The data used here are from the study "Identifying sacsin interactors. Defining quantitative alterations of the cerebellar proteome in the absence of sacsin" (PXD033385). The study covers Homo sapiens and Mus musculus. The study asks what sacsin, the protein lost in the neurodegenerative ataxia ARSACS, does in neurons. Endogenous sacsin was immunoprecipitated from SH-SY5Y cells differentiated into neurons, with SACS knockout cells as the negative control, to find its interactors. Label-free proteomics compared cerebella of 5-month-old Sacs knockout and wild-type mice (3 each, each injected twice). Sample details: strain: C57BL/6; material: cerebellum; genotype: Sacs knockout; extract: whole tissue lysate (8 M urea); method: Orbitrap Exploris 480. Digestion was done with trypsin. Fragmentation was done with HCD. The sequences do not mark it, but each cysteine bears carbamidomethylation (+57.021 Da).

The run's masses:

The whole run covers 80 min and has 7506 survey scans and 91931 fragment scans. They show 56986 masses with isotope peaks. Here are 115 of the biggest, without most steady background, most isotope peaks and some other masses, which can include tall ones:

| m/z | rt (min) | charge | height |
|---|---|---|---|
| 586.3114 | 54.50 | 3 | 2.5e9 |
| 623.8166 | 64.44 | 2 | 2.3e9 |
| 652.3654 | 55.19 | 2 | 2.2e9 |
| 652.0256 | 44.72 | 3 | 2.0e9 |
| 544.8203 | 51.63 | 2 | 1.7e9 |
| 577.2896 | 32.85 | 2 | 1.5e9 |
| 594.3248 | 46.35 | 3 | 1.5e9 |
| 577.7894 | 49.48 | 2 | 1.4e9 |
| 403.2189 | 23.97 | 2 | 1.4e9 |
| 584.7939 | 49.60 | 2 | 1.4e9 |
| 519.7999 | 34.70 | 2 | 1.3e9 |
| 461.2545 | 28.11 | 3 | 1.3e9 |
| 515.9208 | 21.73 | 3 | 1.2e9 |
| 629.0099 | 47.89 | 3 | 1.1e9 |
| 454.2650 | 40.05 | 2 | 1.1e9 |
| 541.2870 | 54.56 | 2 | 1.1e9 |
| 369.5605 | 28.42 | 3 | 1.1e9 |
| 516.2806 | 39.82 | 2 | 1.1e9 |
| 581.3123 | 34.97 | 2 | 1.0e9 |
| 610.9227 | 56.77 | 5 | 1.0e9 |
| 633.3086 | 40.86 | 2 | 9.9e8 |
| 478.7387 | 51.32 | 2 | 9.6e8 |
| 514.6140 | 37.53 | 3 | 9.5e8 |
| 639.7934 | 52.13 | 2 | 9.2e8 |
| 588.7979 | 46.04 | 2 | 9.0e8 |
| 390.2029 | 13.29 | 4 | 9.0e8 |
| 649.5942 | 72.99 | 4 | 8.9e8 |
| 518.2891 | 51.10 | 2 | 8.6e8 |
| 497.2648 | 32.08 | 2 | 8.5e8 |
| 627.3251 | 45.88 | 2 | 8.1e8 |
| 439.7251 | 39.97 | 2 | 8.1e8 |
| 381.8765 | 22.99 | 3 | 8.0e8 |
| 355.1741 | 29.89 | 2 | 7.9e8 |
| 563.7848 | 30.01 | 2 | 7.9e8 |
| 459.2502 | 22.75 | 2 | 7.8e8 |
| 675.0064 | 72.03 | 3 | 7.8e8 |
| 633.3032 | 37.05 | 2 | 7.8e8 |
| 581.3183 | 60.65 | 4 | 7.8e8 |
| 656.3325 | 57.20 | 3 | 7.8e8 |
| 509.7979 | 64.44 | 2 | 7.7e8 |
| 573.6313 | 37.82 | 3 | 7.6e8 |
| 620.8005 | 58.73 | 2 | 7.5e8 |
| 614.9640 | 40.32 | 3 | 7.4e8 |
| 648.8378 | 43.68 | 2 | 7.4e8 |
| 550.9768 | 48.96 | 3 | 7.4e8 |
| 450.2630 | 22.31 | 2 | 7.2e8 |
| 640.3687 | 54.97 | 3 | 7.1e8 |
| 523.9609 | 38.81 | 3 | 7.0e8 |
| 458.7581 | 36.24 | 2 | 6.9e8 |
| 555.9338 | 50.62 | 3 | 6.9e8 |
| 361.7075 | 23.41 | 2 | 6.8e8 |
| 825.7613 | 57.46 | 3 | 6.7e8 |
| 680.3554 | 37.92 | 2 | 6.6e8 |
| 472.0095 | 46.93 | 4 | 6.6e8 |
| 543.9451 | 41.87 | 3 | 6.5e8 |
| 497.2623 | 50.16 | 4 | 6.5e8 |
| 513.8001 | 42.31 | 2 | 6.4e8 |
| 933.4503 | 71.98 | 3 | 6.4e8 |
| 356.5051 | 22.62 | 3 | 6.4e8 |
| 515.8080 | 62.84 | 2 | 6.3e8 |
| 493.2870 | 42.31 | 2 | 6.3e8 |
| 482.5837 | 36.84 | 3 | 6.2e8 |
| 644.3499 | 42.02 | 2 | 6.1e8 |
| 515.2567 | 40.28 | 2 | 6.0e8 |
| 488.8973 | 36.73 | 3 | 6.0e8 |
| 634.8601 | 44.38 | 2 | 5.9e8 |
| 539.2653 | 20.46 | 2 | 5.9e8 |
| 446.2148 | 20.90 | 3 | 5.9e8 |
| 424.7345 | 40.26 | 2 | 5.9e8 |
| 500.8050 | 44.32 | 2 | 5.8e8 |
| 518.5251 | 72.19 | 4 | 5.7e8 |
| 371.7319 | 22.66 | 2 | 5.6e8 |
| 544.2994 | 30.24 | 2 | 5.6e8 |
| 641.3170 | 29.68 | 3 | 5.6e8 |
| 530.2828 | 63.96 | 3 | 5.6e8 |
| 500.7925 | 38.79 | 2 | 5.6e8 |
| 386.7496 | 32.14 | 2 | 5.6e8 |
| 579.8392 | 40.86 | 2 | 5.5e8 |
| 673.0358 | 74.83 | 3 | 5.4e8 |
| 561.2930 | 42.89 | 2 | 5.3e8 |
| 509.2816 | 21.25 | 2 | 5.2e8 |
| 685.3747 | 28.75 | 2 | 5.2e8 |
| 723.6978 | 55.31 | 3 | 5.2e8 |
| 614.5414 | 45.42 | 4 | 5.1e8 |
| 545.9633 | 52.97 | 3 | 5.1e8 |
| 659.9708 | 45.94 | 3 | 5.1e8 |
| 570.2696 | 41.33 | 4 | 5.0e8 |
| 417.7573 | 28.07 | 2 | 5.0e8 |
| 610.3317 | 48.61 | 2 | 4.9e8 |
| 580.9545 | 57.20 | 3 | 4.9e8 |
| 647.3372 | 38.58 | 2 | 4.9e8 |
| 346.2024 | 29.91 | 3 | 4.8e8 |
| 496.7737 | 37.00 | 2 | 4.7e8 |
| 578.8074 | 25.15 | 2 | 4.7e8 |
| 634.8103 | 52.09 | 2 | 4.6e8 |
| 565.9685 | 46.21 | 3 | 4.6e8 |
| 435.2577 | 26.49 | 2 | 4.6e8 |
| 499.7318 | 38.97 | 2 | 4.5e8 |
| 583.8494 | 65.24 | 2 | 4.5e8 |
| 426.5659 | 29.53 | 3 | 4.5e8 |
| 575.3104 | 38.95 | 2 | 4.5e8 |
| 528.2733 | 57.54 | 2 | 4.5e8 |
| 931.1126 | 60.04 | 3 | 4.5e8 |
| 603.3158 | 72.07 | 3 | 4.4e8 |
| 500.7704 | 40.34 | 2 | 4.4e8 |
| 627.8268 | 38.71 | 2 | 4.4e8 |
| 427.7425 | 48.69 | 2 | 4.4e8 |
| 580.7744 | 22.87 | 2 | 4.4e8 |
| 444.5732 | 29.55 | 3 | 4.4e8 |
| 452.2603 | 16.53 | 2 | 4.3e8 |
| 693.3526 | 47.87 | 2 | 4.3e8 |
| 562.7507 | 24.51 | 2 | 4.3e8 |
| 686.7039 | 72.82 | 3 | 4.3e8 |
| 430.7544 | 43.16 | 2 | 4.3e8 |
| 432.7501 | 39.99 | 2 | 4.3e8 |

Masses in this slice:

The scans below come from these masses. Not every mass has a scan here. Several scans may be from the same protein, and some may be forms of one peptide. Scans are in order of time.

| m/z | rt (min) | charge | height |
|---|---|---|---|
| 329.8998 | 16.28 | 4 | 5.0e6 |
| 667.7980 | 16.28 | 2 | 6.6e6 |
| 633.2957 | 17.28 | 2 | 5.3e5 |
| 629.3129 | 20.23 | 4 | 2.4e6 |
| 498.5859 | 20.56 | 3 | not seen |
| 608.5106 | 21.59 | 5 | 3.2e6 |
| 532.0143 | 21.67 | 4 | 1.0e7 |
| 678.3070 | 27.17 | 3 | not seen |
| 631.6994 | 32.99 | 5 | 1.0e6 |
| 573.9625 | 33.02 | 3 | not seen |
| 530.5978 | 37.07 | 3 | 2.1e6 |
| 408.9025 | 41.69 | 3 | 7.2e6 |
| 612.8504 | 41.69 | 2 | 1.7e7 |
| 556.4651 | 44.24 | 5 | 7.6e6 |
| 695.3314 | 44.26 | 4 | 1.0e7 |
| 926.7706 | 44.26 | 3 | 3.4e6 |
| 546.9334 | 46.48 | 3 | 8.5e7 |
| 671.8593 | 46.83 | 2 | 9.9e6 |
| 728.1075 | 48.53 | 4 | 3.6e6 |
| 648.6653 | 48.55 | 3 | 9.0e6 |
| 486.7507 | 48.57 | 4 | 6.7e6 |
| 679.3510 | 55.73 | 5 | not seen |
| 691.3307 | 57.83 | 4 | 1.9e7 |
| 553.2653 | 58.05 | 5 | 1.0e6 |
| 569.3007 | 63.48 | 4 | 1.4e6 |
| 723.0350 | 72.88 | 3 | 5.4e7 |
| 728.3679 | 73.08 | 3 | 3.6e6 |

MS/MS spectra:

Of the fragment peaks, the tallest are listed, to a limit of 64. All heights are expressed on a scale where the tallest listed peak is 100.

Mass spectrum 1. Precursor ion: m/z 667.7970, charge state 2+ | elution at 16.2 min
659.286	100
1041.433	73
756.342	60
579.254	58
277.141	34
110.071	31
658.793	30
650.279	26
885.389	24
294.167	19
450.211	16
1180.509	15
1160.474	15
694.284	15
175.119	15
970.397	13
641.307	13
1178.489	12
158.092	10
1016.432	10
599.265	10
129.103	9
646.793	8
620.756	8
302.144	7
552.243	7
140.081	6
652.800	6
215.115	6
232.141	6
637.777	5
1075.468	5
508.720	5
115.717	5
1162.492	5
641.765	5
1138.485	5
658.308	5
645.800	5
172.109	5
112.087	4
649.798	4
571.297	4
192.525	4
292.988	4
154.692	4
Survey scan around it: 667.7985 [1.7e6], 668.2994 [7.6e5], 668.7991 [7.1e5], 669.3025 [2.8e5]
Candidate: HRAFEDEMSGR [confident]
Protein: Spectrin beta chain, non-erythrocytic 1 (Sptbn1, Q62261)
Fragment annotation:
y1: 175.119
y2: 232.141
y4: 450.211
y5: 579.254
y6: 694.284
y8: 970.397
y9: 1041.433
y10(2+): 599.265
b2: 294.167
b5: 641.307
b6: 756.342
b7: 885.389
b8: 1016.432
b8(2+): 508.720
b9(2+): 552.243
b10: 1160.474
y1-17: 158.092
y2-17: 215.115
y3-17: 302.144
y10-17: 1180.509
b2-17: 277.141
p-18(2+): 658.793
p-17(2+): 659.286
imm H: 110.071
imm R-17: 112.087

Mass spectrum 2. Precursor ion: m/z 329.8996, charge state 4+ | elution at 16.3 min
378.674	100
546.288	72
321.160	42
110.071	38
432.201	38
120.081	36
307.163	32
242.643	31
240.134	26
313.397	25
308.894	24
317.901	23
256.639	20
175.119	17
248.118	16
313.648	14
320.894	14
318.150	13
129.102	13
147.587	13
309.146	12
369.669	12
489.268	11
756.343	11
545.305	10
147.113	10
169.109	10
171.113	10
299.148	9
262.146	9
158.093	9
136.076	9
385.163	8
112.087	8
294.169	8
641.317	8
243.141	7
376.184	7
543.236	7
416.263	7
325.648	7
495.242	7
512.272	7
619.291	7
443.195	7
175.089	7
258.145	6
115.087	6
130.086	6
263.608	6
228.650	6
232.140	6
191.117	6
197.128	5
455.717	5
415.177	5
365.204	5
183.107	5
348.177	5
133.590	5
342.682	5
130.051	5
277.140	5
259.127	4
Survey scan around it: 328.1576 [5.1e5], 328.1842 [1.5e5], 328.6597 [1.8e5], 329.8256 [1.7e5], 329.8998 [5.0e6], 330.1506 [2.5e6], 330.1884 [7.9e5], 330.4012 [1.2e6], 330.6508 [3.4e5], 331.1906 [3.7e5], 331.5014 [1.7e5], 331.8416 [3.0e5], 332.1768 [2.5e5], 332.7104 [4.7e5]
Compared with scan 1, the neutral mass is about 18.01 Da lighter. Shared peaks include scan 1's b2, b5, b6, y1 and y2. Moved by the same mass: that scan's y4 to 432.201.
Candidate: HRAFEDEMS[-18.0106]GR [probable]
Protein: Spectrin beta chain, non-erythrocytic 1 (Sptbn1, Q62261)
Fragment annotation:
y1: 175.119
y2: 232.140
y4: 432.201
b2: 294.169
b2(2+): 147.587
b3: 365.204
b3(2+): 183.107
b4: 512.272
b4(2+): 256.639
b5: 641.317
b5(2+): 321.160
b6: 756.343
b6(2+): 378.674
b7(2+): 443.195
y1-17: 158.093
y4-17: 415.177
b2-17: 277.140
b3-17: 348.177
b4-17: 495.242
b6-18(2+): 369.669
imm H: 110.071
imm R-17: 112.087
imm F: 120.081

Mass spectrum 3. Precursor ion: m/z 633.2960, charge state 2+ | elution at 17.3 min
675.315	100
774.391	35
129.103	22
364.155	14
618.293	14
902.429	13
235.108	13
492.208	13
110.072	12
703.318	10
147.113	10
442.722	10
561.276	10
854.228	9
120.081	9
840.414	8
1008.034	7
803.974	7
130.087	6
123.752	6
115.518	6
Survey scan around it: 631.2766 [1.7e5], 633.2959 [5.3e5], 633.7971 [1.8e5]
Candidate: FSEQVGGGSGGAGR [probable]
Protein: Synapsin-1 (Syn1, O88935)
Fragment annotation:
y7: 561.276
y8: 618.293
y9: 675.315
y10: 774.391
y11: 902.429
b2: 235.108
b3: 364.155
b4: 492.208
y11-18(2+): 442.722
imm F: 120.081

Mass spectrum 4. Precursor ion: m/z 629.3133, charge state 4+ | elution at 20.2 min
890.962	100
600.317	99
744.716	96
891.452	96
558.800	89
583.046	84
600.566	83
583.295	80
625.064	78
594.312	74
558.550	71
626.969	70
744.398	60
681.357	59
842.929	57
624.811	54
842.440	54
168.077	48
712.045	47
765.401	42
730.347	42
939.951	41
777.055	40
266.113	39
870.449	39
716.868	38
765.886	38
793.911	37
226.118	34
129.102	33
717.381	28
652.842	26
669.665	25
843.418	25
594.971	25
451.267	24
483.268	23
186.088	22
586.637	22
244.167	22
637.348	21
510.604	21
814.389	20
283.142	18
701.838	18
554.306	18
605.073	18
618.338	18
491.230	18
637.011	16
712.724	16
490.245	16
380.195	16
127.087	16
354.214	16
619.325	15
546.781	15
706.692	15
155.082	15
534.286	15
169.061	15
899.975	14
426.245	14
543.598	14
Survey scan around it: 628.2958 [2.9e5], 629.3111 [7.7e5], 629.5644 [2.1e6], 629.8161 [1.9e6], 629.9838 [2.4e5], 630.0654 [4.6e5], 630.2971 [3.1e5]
Candidate: QGPPQKPPGPAGPTRQAS[+79.9663]QAGPGPR [likely] / QGPPQKPPGPAGPT[+79.9663]RQASQAGPGPR [unlikely]
Protein: Synapsin-1 (Syn1, O88935)
Fragment annotation under the best match:
y4: 426.245
y5: 483.268
y6: 554.306
y13(2+): 701.838
y14(2+): 730.347
y16(2+): 814.389
y19(2+): 939.951
y19(3+): 626.969
y20(3+): 669.665
y22(3+): 744.716
y23(3+): 777.055
y23(4+): 583.046
b2: 186.088
b3: 283.142
b4: 380.195
y13-98(2+): 652.842
y14-98(2+): 681.357
y15-98(2+): 716.868
y16-98(2+): 765.401
y17-98(2+): 793.911
y18-98(2+): 842.440
y19-98(2+): 890.962
b2-18: 168.077
b2-17: 169.061
b3-17: 266.113
b5-18: 490.245
b5-17: 491.230
b6-18: 618.338
b6-17: 619.325
b9-17: 870.449
p-18(4+): 624.811
p-17(4+): 625.064
GP-28 internal: 127.087
GP internal: 155.082
PQ internal: 226.118
PQK internal: 354.214
PPQK internal: 451.267
y23(4+) isotope: 583.295

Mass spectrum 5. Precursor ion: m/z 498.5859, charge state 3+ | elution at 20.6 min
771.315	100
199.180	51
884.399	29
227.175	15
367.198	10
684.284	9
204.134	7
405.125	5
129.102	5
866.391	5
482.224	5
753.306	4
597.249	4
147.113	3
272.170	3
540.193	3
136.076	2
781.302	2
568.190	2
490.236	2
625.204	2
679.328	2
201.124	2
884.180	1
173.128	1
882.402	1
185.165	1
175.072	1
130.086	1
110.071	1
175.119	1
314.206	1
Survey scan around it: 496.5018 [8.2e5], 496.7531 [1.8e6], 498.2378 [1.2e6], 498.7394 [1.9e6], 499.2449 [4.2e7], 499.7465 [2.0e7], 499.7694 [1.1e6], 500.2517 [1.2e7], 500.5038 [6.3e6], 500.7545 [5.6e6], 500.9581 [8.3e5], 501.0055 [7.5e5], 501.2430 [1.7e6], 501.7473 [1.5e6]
Candidate: unassigned

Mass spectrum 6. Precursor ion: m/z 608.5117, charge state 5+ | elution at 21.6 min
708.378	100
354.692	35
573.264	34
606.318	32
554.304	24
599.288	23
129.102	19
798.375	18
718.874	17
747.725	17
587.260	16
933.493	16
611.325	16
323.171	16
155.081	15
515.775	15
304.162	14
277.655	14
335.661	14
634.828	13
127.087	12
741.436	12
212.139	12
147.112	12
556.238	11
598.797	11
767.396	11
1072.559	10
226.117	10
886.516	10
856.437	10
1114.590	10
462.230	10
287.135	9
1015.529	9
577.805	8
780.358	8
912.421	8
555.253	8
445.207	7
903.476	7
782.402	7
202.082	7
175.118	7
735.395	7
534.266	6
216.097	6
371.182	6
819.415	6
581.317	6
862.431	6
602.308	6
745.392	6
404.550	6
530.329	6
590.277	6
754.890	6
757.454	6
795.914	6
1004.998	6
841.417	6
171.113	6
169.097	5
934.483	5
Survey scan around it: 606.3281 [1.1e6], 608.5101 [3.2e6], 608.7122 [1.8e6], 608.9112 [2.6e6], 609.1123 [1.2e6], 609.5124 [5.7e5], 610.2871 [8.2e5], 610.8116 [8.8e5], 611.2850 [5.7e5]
Candidate: QTSQQPAGPPAQQRPPPQGGPPQPGPGPQR [probable]
Protein: Synapsin-1 (Syn1, O88935)
Fragment annotation:
y1: 175.118
y5: 554.304
y5(2+): 277.655
y6: 611.325
y7: 708.378
y7(2+): 354.692
y9: 933.493
y10(2+): 515.775
y16(2+): 782.402
y21(2+): 1072.559
y22(3+): 747.725
b4: 445.207
b5: 573.264
b8: 798.375
b20(2+): 1004.998
y8-17: 819.415
y20-17(2+): 1015.529
b5-18: 555.253
b5-17: 556.238
b8-18: 780.358
GP-28 internal: 127.087
GP internal: 155.081
PA internal: 169.097
SQ internal: 216.097
QP internal: 226.117
PPQ internal: 323.171
PPPQGG internal: 534.266
PAQQR internal: 581.317

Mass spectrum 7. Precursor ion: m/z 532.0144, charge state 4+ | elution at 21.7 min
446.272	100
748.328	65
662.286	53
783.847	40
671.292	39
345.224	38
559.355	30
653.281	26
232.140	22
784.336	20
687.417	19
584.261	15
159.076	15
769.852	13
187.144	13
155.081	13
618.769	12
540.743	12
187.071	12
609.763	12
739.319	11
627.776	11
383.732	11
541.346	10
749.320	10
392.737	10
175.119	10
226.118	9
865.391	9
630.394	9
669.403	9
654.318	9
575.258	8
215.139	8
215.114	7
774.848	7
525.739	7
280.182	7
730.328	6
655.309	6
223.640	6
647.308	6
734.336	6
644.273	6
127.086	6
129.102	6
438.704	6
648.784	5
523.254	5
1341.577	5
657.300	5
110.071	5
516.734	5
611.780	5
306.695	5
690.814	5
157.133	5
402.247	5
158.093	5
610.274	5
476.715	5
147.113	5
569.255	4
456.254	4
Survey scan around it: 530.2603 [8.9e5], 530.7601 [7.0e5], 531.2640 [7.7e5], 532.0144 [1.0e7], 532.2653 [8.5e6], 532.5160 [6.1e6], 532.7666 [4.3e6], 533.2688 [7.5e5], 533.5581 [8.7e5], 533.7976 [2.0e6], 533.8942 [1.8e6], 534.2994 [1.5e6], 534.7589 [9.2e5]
Candidate: DASPGRGSHSQSSSPGALTLGR [confident]
Protein: Synapsin-1 (Syn1, O88935)
Fragment annotation:
y1: 175.119
y2: 232.140
y3: 345.224
y4: 446.272
y4(2+): 223.640
y5: 559.355
y5(2+): 280.182
y6: 630.394
y7: 687.417
y8(2+): 392.737
b2: 187.071
b9: 865.391
b10(2+): 476.715
b11(2+): 540.743
b12(2+): 584.261
b13(2+): 627.776
b14: 1341.577
b14(2+): 671.292
b16(2+): 748.328
b17(2+): 783.847
y1-17: 158.093
y2-17: 215.114
y5-18: 541.346
y6-18(2+): 306.695
y7-18: 669.403
y8-18(2+): 383.732
b12-18(2+): 575.258
b13-18(2+): 618.769
b14-18(2+): 662.286
b16-18(2+): 739.319
b17-18(2+): 774.848
a2: 159.076
PG-28 internal: 127.086
PG internal: 155.081
LT-28 internal: 187.144
LT internal: 215.139
PGA internal: 226.118
imm H: 110.071

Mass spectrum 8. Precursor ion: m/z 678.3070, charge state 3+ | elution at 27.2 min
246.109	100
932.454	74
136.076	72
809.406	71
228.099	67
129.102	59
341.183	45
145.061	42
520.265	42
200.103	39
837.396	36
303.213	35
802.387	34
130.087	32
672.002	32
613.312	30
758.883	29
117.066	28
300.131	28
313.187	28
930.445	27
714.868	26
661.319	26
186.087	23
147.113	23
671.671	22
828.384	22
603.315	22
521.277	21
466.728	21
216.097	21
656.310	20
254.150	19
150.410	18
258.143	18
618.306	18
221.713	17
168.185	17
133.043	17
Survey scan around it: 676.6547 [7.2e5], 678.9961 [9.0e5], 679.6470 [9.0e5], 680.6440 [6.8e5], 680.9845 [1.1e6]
Candidate: no confident match

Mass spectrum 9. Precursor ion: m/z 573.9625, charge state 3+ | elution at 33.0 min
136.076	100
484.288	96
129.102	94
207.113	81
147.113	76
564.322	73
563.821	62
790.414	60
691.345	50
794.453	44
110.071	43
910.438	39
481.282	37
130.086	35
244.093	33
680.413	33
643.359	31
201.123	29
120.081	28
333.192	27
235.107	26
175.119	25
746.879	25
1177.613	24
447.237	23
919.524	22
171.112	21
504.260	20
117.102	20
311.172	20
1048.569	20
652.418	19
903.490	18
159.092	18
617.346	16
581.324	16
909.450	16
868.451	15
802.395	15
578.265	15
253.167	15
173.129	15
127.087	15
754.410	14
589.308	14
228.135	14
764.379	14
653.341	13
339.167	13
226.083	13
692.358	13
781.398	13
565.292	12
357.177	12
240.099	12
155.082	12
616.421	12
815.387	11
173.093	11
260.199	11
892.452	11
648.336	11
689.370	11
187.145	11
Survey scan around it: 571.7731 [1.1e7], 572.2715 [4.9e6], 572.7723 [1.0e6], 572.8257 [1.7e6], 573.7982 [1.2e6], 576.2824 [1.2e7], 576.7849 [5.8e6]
Candidate: VQDTVEESSESILRK [confident]
Protein: Tyrosine-protein phosphatase non-receptor type 2 (Ptpn2, Q06180)
Fragment annotation:
y1: 147.113
y5: 616.421
y8: 919.524
y9: 1048.569
y10: 1177.613
y10(2+): 589.308
y12(2+): 689.370
y13(2+): 746.879
b2: 228.135
y1-18: 129.102
y1-17: 130.086
y14-17(2+): 802.395

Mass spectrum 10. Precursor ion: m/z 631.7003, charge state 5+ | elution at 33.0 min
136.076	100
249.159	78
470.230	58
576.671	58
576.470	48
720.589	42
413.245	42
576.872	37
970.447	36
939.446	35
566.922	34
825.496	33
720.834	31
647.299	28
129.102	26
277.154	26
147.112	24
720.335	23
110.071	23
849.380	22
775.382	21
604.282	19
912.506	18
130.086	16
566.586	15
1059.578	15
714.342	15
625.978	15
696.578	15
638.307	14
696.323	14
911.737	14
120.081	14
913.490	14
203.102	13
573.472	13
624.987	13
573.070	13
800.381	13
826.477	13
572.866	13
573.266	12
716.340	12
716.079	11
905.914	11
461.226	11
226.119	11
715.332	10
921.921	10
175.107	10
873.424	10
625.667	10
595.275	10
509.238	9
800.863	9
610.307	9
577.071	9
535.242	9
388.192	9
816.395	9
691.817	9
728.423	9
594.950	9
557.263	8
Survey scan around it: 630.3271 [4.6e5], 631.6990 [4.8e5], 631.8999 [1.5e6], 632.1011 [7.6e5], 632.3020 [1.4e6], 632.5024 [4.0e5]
Candidate: YLPPQTVDHINQEHEGDLEPQTHDVDK [possible]
Protein: Brefeldin A-inhibited guanine nucleotide-exchange protein 1 (Arfgef1, G3X9K3), if the peptide is right
Fragment annotation:
y1: 147.112
y6: 714.342
y8: 939.446
y8(2+): 470.230
y25(5+): 576.470
b2: 277.154
b18(3+): 696.323
y1-18: 129.102
y1-17: 130.086
y5-18: 595.275
y8-18(2+): 461.226
a2: 249.159
imm H: 110.071
imm Y: 136.076
y25(5+) isotope: 576.671
y25(5+) 2nd isotope: 576.872
y25(5+) 3rd isotope: 577.071

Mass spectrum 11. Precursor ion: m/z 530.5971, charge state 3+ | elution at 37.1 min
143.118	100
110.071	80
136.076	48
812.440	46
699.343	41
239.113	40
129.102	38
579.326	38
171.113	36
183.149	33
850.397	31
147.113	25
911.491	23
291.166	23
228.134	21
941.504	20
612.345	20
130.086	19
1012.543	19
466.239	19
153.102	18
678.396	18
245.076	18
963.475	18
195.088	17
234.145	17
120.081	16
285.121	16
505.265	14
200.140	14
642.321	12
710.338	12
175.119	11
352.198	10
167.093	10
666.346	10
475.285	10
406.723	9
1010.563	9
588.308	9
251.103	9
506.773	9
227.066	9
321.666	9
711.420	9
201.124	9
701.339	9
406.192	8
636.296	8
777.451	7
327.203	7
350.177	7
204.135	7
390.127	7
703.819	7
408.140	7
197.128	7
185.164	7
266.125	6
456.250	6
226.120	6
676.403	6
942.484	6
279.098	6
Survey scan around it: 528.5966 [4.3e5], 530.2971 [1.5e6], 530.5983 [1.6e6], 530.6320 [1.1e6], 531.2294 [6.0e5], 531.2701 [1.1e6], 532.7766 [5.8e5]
Candidate: AVEDYAETVHQLSK [confident]
Protein: Spectrin beta chain, non-erythrocytic 1 (Sptbn1, Q62261)
Fragment annotation:
y1: 147.113
y2: 234.145
y4: 475.285
y5: 612.345
y6: 711.420
y8: 941.504
y9: 1012.543
y9(2+): 506.773
y10(2+): 588.308
y12(2+): 710.338
b2: 171.113
y1-18: 129.102
y1-17: 130.086
y12-18(2+): 701.339
b2-18: 153.102
a2: 143.118
EDY-18 internal: 390.127
EDY internal: 408.140
TVHQ internal: 466.239
imm H: 110.071
imm Y: 136.076

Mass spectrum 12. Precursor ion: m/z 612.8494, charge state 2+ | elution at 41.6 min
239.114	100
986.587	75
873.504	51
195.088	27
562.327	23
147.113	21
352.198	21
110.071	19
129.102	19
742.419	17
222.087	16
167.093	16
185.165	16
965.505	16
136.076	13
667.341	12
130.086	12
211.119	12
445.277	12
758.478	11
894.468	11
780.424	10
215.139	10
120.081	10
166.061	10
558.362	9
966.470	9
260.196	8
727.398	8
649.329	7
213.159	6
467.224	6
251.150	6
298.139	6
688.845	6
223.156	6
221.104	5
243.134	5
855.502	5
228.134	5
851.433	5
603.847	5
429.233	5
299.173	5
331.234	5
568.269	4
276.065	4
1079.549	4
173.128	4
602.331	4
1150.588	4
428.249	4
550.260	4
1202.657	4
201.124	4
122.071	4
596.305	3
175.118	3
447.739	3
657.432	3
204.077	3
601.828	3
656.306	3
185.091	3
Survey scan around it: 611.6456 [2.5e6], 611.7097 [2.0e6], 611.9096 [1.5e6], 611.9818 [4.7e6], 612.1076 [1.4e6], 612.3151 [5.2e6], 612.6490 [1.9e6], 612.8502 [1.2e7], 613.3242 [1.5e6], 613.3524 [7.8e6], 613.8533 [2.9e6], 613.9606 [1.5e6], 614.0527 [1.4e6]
Candidate: THIDTVINALK [confident]
Protein: AP-2 complex subunit alpha-1 (Ap2a1, P17426)
Fragment annotation:
y1: 147.113
y2: 260.196
y3: 331.234
y4: 445.277
y5: 558.362
y6: 657.432
y7: 758.478
y8: 873.504
y9: 986.587
y10(2+): 562.327
b2: 239.114
b3: 352.198
b4: 467.224
b5: 568.269
b6: 667.341
b7: 780.424
b8: 894.468
b8(2+): 447.739
b9: 965.505
y1-18: 129.102
y1-17: 130.086
y4-17: 428.249
b2-18: 221.104
b5-18: 550.260
b6-18: 649.329
a2: 211.119
p-18(2+): 603.847
TV-28 internal: 173.128
VI-28 internal: 185.165
TV internal: 201.124
VI internal: 213.159
HI-28 internal: 223.156
IN internal: 228.134
HI internal: 251.150
INA internal: 299.173
IDTV internal: 429.233
imm H: 110.071

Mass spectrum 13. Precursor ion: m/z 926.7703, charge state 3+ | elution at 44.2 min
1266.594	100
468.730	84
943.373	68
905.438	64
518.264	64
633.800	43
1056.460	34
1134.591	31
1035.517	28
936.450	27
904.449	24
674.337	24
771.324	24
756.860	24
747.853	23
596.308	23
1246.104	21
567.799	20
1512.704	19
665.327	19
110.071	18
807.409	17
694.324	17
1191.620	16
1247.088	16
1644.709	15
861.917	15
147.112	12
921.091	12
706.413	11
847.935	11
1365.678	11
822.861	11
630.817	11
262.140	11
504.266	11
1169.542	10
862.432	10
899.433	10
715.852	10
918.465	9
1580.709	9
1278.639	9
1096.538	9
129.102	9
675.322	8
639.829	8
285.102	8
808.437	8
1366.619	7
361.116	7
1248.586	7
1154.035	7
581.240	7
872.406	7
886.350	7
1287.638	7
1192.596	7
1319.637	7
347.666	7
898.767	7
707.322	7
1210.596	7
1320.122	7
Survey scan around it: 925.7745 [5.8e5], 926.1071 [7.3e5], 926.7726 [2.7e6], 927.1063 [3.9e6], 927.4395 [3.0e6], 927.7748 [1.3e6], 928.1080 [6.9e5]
Candidate: DGRDHIIEVVGSSM[+15.9949]PLIGDHQDEDK [confident]
Protein: Synapsin-1 (Syn1, O88935)
Fragment annotation:
y1: 147.112
y2: 262.140
y6: 771.324
y7: 886.350
y8: 943.373
y9: 1056.460
y10: 1169.542
y11: 1266.594
y11(2+): 633.800
y12(2+): 707.322
y15: 1644.709
y15(2+): 822.861
b5: 581.240
b6: 694.324
b6(2+): 347.666
b7: 807.409
b8: 936.450
b8(2+): 468.730
b9: 1035.517
b9(2+): 518.264
b10: 1134.591
b10(2+): 567.799
b11: 1191.620
b11(2+): 596.308
b12: 1278.639
b12(2+): 639.829
b13: 1365.678
b14: 1512.704
b14(2+): 756.860
b16(2+): 861.917
b17(2+): 918.465
y1-18: 129.102
y11-18: 1248.586
y12-64(2+): 675.322
y15-64: 1580.709
b12-18(2+): 630.817
b13-18(2+): 674.337
b14-18(2+): 747.853
p-64(3+): 905.438
p-17(3+): 921.091
imm H: 110.071

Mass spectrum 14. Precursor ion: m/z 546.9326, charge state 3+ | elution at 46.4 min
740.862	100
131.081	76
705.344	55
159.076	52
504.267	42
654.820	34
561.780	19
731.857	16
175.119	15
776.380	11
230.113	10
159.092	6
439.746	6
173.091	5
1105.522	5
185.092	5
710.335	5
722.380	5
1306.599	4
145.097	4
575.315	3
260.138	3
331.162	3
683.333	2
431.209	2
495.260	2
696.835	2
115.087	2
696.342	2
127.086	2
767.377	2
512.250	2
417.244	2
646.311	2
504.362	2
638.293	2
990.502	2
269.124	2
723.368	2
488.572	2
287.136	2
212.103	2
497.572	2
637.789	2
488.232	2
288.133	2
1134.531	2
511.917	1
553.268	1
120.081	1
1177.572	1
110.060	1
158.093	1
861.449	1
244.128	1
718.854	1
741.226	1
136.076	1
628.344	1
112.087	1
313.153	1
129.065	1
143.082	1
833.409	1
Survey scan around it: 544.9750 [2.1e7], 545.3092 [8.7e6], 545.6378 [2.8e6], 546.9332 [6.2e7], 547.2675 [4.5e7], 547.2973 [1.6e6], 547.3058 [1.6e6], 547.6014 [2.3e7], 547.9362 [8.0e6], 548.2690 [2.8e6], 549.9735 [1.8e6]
Candidate: SAATWDERFSALER [confident]
Protein: Spectrin beta chain, non-erythrocytic 1 (Sptbn1, Q62261)
Fragment annotation:
y1: 175.119
y3: 417.244
y5: 575.315
y6: 722.380
y7(2+): 439.746
y8(2+): 504.267
y9(2+): 561.780
y10(2+): 654.820
y11(2+): 705.344
y12(2+): 740.862
y13(2+): 776.380
b2: 159.076
b3: 230.113
b4: 331.162
y1-17: 158.093
y2-17: 287.136
y8-17: 990.502
y8-18(2+): 495.260
y9-17: 1105.522
y9-17(2+): 553.268
y10-17(2+): 646.311
y11-18(2+): 696.342
y11-17(2+): 696.835
y12-18(2+): 731.857
y13-18(2+): 767.377
b3-18: 212.103
b4-18: 313.153
a2: 131.081
AA-28 internal: 115.087
AA internal: 143.082
AT-28 internal: 145.097
AT internal: 173.091
AAT internal: 244.128
TW-28 internal: 260.138
TW internal: 288.133
imm R-17: 112.087
imm F: 120.081
imm W: 159.092

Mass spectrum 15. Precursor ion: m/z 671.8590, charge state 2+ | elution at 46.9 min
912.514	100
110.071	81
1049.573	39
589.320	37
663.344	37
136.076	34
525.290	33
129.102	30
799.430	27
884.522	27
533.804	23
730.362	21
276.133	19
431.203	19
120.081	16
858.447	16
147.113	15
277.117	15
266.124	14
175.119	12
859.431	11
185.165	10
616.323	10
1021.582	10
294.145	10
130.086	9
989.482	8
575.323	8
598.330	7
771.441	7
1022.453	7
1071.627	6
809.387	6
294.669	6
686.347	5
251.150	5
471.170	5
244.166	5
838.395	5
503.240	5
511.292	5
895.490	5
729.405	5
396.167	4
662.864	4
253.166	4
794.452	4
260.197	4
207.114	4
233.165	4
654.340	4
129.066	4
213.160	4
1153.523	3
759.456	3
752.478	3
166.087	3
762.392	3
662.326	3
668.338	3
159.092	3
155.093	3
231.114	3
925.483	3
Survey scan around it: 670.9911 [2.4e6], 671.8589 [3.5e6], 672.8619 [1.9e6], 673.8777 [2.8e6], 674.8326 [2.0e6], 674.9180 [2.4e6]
Candidate: RLEEASLLHQF [confident]
Protein: Spectrin beta chain, non-erythrocytic 1 (Sptbn1, Q62261)
Fragment annotation:
y1: 166.087
y2: 294.145
y3: 431.203
b6: 686.347
b7: 799.430
b8: 912.514
b9: 1049.573
b9(2+): 525.290
b10(2+): 589.320
y2-18: 276.133
y2-17: 277.117
b2-17: 253.166
b6-18: 668.338
b8-17: 895.490
a7: 771.441
a8: 884.522
a9: 1021.582
p-17(2+): 663.344
LH internal: 251.150
HQ internal: 266.124
imm H: 110.071
imm F: 120.081

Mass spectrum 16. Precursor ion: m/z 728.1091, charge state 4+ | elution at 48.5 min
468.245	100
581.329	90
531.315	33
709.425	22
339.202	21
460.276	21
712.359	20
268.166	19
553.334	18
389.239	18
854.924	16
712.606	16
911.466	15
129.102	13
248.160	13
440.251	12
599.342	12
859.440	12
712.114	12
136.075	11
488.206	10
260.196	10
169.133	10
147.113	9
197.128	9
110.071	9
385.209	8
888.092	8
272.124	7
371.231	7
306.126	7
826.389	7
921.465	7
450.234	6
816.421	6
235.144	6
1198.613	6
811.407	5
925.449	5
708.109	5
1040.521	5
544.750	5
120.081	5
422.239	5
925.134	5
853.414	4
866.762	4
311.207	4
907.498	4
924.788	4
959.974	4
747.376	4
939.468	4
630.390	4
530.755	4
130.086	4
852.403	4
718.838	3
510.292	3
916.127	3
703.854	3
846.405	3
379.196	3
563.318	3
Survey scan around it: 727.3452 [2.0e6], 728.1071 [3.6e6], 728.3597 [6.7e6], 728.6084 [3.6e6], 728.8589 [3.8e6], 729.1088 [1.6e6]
Candidate: M[+15.9949]WENRQNLLSQSHAYQQFLRDTK [confident]
Protein: Spectrin beta chain, non-erythrocytic 1 (Sptbn1, Q62261)
Fragment annotation:
y1: 147.113
y2: 248.160
y7: 907.498
y9: 1198.613
y12(2+): 747.376
y13(2+): 811.407
y14(2+): 854.924
y15(2+): 911.466
y20(3+): 816.421
y21(3+): 859.440
y22(3+): 921.465
b7(2+): 488.206
b8(2+): 544.750
b21(3+): 888.092
y1-18: 129.102
y1-17: 130.086
y14-17(2+): 846.405
a2: 306.126
imm H: 110.071
imm F: 120.081
imm Y: 136.075

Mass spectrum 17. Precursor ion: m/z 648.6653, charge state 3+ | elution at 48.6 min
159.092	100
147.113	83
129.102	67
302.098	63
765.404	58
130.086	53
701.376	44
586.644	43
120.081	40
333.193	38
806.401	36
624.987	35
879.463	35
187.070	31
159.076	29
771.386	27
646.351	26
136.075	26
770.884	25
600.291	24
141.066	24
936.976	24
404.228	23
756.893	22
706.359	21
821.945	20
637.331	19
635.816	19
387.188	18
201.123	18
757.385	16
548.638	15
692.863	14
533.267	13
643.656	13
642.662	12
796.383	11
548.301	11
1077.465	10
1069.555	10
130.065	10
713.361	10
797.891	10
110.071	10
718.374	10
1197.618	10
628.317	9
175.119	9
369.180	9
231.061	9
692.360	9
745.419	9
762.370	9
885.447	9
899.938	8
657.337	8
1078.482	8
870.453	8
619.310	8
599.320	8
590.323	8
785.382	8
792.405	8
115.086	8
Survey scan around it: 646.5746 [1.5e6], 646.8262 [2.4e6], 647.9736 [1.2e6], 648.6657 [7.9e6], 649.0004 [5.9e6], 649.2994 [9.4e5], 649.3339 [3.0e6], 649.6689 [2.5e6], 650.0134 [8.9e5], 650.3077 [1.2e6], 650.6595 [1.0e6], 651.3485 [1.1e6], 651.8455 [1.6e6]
Candidate: ADDIQKRENEVLEAWK [confident]
Protein: Spectrin beta chain, non-erythrocytic 1 (Sptbn1, Q62261)
Fragment annotation:
y1: 147.113
y2: 333.193
y3: 404.228
y4: 533.267
y5: 646.351
y6: 745.419
y10(2+): 637.331
y11(2+): 701.376
y12(2+): 765.404
y13(2+): 821.945
y13(3+): 548.301
y14(2+): 879.463
y14(3+): 586.644
y15(2+): 936.976
y15(3+): 624.987
b2: 187.070
b3: 302.098
b10(2+): 600.291
b12(2+): 706.359
b13(2+): 770.884
b14(2+): 806.401
y1-18: 129.102
y1-17: 130.086
y10-18(2+): 628.317
y11-18(2+): 692.360
y11-17(2+): 692.863
y12-17(2+): 756.893
y14-18(2+): 870.453
b13-17(2+): 762.370
b14-17(2+): 797.891
a2: 159.076
p-18(3+): 642.662
DD internal: 231.061
imm W: 159.092
y13(3+) isotope: 548.638
b13(2+) isotope: 771.386

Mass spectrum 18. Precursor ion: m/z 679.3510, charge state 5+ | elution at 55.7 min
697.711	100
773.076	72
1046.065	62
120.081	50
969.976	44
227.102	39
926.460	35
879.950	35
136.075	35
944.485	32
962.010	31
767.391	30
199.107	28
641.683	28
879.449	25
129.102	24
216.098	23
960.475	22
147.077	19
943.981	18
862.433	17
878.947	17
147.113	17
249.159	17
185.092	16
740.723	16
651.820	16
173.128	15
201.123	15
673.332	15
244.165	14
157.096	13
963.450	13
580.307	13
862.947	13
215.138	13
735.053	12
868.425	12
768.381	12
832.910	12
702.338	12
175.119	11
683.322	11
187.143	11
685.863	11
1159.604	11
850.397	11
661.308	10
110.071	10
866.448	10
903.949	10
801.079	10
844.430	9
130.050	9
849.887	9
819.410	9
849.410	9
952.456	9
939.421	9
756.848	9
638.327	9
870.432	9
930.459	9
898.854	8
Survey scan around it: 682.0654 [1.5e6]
Candidate: SQSLTNAFNLPEPAPPRPSLSQDEVKAETIR [probable]
Protein: Synapsin-1 (Syn1, O88935)
Fragment annotation:
y1: 175.119
y11(2+): 638.327
y17(2+): 962.010
y17(3+): 641.683
y19(2+): 1046.065
y19(3+): 697.711
y20(3+): 740.723
y21(3+): 773.076
b2: 216.098
b7: 702.338
b8: 849.410
b9: 963.450
y12-18(2+): 685.863
imm F: 120.081

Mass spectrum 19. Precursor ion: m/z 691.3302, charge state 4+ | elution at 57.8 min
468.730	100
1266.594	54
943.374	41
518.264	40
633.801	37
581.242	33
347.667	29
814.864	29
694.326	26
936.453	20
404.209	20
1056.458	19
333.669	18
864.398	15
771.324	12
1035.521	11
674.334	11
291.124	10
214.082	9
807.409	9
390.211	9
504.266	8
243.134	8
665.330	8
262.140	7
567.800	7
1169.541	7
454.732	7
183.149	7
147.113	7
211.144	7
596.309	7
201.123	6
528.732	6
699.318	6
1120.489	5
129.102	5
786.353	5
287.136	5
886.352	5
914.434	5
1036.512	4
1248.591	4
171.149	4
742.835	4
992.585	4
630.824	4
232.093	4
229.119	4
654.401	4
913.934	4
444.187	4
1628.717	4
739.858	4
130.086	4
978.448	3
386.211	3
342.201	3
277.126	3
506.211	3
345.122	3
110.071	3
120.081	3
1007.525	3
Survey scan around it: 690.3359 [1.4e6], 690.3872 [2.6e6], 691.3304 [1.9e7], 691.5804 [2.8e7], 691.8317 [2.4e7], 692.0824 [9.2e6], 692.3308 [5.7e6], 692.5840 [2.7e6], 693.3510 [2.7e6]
Relative to scan 13, this peptide measures about 16.00 Da lighter. Recurring here: scan 13's y2, y6, y7, y8, y9, y10, y11 and y11(2+). Shifted by that mass, divided by the ion's charge: that scan's y12(2+) to 699.318, y15 to 1628.717, y15(2+) to 814.864.
Candidate: DGRDHIIEVVGSSMPLIGDHQDEDK [confident]
Protein: Synapsin-1 (Syn1, O88935)
Fragment annotation:
y1: 147.113
y2: 262.140
y4: 506.211
y6: 771.324
y7: 886.352
y8: 943.374
y9: 1056.458
y9(2+): 528.732
y10: 1169.541
y11: 1266.594
y11(2+): 633.801
y12(2+): 699.318
y13(2+): 742.835
y14(2+): 786.353
y15: 1628.717
y15(2+): 814.864
y16(2+): 864.398
y17(2+): 913.934
y18(2+): 978.448
b4: 444.187
b5: 581.242
b5(2+): 291.124
b6: 694.326
b6(2+): 347.667
b7: 807.409
b7(2+): 404.209
b8: 936.453
b8(2+): 468.730
b9: 1035.521
b9(2+): 518.264
b10(2+): 567.800
b11(2+): 596.309
y1-18: 129.102
y1-17: 130.086
y11-18: 1248.591
b4-17(2+): 214.082
b12-18(2+): 630.824
b13-18(2+): 674.334
b14-18(2+): 739.858
a9: 1007.525
PL-28 internal: 183.149
EV-28 internal: 201.123
PL internal: 211.144
EV internal: 229.119
GSS internal: 232.093
IE internal: 243.134
IEV internal: 342.201
imm H: 110.071
y17(2+) isotope: 914.434

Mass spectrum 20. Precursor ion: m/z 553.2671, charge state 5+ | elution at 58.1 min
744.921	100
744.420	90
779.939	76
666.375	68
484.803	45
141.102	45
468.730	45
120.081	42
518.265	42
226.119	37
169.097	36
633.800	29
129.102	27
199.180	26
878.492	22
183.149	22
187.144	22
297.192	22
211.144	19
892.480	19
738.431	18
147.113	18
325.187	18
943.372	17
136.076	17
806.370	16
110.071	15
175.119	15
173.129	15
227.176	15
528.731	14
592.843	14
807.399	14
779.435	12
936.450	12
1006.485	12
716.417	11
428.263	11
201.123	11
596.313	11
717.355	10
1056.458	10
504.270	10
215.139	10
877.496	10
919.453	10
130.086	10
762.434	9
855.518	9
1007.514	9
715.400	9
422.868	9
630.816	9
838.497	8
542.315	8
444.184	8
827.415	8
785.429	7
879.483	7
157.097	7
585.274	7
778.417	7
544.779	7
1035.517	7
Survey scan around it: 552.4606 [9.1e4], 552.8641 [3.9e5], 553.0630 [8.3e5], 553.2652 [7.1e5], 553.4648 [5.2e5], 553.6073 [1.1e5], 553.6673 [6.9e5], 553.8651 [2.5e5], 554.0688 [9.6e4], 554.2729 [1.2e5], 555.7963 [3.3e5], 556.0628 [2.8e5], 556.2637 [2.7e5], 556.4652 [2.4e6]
The same neutral mass as scan 19, at another charge and at about the same time. Shared peaks include scan 19's b9, b9(2+), b11(2+), y1, y8, y9, y9(2+) and y11(2+).
Candidate: DGRDHIIEVVGSSMPLIGDHQDEDK [probable]
Protein: Synapsin-1 (Syn1, O88935)
Fragment annotation:
y1: 147.113
y8: 943.372
y9: 1056.458
y9(2+): 528.731
y10(2+): 585.274
y11(2+): 633.800
y11(3+): 422.868
b4: 444.184
b7: 807.399
b8: 936.450
b8(2+): 468.730
b9: 1035.517
b9(2+): 518.265
b11(2+): 596.313
y1-18: 129.102
y1-17: 130.086
b12-18(2+): 630.816
imm H: 110.071

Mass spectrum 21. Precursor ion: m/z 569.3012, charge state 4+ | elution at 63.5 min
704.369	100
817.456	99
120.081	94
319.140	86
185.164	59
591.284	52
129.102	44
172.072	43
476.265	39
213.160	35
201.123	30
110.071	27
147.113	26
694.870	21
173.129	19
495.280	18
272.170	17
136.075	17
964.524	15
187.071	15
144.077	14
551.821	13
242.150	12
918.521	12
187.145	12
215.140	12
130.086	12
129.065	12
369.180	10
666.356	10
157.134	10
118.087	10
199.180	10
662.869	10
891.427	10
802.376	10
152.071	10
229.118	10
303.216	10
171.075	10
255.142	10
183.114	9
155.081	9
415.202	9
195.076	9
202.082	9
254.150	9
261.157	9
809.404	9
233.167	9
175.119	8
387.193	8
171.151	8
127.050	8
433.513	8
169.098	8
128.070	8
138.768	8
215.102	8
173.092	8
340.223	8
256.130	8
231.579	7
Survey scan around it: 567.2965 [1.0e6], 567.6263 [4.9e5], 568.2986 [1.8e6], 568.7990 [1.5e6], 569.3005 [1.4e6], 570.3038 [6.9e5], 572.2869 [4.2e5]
Candidate: VIESTQDLGNDLAGVM[+15.9949]ALQRK [probable]
Protein: Spectrin beta chain, non-erythrocytic 1 (Sptbn1, Q62261)
Fragment annotation:
y1: 147.113
y2: 303.216
y8: 918.521
y9(2+): 495.280
y10(2+): 551.821
y12(2+): 666.356
y13(2+): 694.870
b2: 213.160
y1-18: 129.102
y1-17: 130.086
y13-64(2+): 662.869
a2: 185.164

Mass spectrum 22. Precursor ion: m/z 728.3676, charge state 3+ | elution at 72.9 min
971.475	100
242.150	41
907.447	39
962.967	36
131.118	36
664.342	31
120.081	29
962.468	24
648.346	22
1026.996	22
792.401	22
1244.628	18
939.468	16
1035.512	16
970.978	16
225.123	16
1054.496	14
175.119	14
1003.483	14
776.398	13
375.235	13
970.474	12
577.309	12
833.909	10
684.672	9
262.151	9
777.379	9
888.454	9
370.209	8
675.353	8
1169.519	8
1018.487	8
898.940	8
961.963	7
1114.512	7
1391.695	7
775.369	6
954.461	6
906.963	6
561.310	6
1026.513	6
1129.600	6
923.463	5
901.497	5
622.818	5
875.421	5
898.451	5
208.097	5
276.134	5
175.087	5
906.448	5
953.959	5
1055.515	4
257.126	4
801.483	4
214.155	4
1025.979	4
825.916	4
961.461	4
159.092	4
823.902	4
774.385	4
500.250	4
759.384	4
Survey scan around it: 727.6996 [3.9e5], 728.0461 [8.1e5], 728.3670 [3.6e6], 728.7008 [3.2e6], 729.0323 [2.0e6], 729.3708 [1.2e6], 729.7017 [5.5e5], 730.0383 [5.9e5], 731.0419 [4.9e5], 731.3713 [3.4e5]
Candidate: LQQFLRDLDDFQSW[+15.9949]LSR [likely]
Protein: Spectrin beta chain, non-erythrocytic 1 (Sptbn1, Q62261), if the peptide is right
Fragment annotation:
y1: 175.119
y2: 262.151
y3: 375.235
y4: 577.309
y5: 664.342
y6: 792.401
y7: 939.468
y8: 1054.496
y9: 1169.519
y13(2+): 833.909
y14(2+): 907.447
y15(2+): 971.475
y16(2+): 1035.512
b2: 242.150
b3: 370.209
b7: 901.497
b9: 1129.600
b10: 1244.628
b10(2+): 622.818
b11: 1391.695
y6-18: 774.385
y6-17: 775.369
y14-17(2+): 898.940
y15-18(2+): 962.468
y15-17(2+): 962.967
y16-17(2+): 1026.996
b2-17: 225.123
b4-17: 500.250
a2: 214.155
QQ internal: 257.126
QF internal: 276.134
imm F: 120.081
imm W: 159.092

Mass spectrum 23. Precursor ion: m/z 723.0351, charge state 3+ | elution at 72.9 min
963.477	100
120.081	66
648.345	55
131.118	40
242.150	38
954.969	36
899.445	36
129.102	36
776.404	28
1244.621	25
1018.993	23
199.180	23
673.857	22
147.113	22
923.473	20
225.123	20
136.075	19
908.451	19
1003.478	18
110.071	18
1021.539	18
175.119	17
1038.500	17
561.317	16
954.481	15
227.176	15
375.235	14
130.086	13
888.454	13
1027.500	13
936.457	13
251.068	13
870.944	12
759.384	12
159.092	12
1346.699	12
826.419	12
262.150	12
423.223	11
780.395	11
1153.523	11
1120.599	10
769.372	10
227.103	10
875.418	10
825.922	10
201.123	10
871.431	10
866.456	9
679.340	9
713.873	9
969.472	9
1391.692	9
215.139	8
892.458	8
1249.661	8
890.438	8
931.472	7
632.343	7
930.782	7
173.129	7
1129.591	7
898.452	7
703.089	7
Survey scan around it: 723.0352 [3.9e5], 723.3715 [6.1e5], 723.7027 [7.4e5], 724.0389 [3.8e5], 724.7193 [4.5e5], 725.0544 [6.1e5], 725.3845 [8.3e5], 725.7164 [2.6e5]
Candidate: LQQFLRDLDDFQSWLSR [confident]
Protein: Spectrin beta chain, non-erythrocytic 1 (Sptbn1, Q62261)
Fragment annotation:
y1: 175.119
y2: 262.150
y3: 375.235
y4: 561.317
y5: 648.345
y6: 776.404
y7: 923.473
y8: 1038.500
y9: 1153.523
y12(2+): 769.372
y13(2+): 825.922
y14(2+): 899.445
y15(2+): 963.477
y16(2+): 1027.500
b2: 242.150
b9: 1129.591
b10: 1244.621
b11: 1391.692
y6-17: 759.384
y14-18(2+): 890.438
y15-18(2+): 954.481
y15-17(2+): 954.969
y16-17(2+): 1018.993
b2-17: 225.123
LS-28 internal: 173.129
LS internal: 201.123
imm F: 120.081
imm W: 159.092
y13(2+) isotope: 826.419

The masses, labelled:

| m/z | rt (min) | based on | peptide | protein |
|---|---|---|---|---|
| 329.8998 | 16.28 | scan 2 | HRAFEDEMS[-18.0106]GR | Sptbn1 |
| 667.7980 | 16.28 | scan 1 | HRAFEDEMSGR | Sptbn1 |
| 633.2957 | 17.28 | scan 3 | FSEQVGGGSGGAGR | Syn1 |
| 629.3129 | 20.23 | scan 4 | QGPPQKPPGPAGPTRQAS[+79.9663]QAGPGPR (site uncertain) | Syn1 |
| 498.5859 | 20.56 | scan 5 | not assigned | - |
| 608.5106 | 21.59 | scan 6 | QTSQQPAGPPAQQRPPPQGGPPQPGPGPQR | Syn1 |
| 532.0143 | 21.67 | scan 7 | DASPGRGSHSQSSSPGALTLGR | Syn1 |
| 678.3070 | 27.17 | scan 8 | not assigned | - |
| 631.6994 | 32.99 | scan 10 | YLPPQTVDHINQEHEGDLEPQTHDVDK (uncertain) | Arfgef1, if the peptide is right |
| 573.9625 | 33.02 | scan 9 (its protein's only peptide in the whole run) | VQDTVEESSESILRK | Ptpn2 (rests on one peptide) |
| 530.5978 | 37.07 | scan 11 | AVEDYAETVHQLSK | Sptbn1 |
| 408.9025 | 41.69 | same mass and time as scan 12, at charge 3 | THIDTVINALK | Ap2a1 |
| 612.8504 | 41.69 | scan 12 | THIDTVINALK | Ap2a1 |
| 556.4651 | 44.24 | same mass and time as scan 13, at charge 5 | DGRDHIIEVVGSSM[+15.9949]PLIGDHQDEDK | Syn1 |
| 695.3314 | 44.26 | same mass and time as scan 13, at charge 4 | DGRDHIIEVVGSSM[+15.9949]PLIGDHQDEDK | Syn1 |
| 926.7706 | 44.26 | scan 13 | DGRDHIIEVVGSSM[+15.9949]PLIGDHQDEDK | Syn1 |
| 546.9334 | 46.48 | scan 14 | SAATWDERFSALER | Sptbn1 |
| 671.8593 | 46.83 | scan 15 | RLEEASLLHQF | Sptbn1 |
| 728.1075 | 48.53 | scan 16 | M[+15.9949]WENRQNLLSQSHAYQQFLRDTK | Sptbn1 |
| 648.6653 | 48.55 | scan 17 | ADDIQKRENEVLEAWK | Sptbn1 |
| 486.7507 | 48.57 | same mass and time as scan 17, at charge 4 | ADDIQKRENEVLEAWK | Sptbn1 |
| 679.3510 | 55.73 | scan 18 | SQSLTNAFNLPEPAPPRPSLSQDEVKAETIR | Syn1 |
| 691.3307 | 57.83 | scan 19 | DGRDHIIEVVGSSMPLIGDHQDEDK | Syn1 |
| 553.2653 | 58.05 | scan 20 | DGRDHIIEVVGSSMPLIGDHQDEDK | Syn1 |
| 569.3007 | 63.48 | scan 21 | VIESTQDLGNDLAGVM[+15.9949]ALQRK | Sptbn1 |
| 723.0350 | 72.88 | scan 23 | LQQFLRDLDDFQSWLSR | Sptbn1 |
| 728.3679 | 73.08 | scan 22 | LQQFLRDLDDFQSW[+15.9949]LSR (uncertain) | Sptbn1, if the peptide is right |

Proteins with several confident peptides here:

- Scans 1, 2, 11, 14, 15, 16, 17, 21 and 23: 8 peptides of Spectrin beta chain, non-erythrocytic 1 (Sptbn1, Q62261). These scans cover residues 680-690, 739-749, 977-997, 1064-1080, 1157-1179, 1640-1653, 1879-1894 and 2065-2078 of its 2363 residues. Scan 22 may belong here too.
- Scans 3, 4, 6, 7, 13, 18, 19 and 20: 6 peptides of Synapsin-1 (Syn1, O88935). These scans cover residues 95-108, 379-403, 425-476, 588-612 and 664-694 of its 706 residues.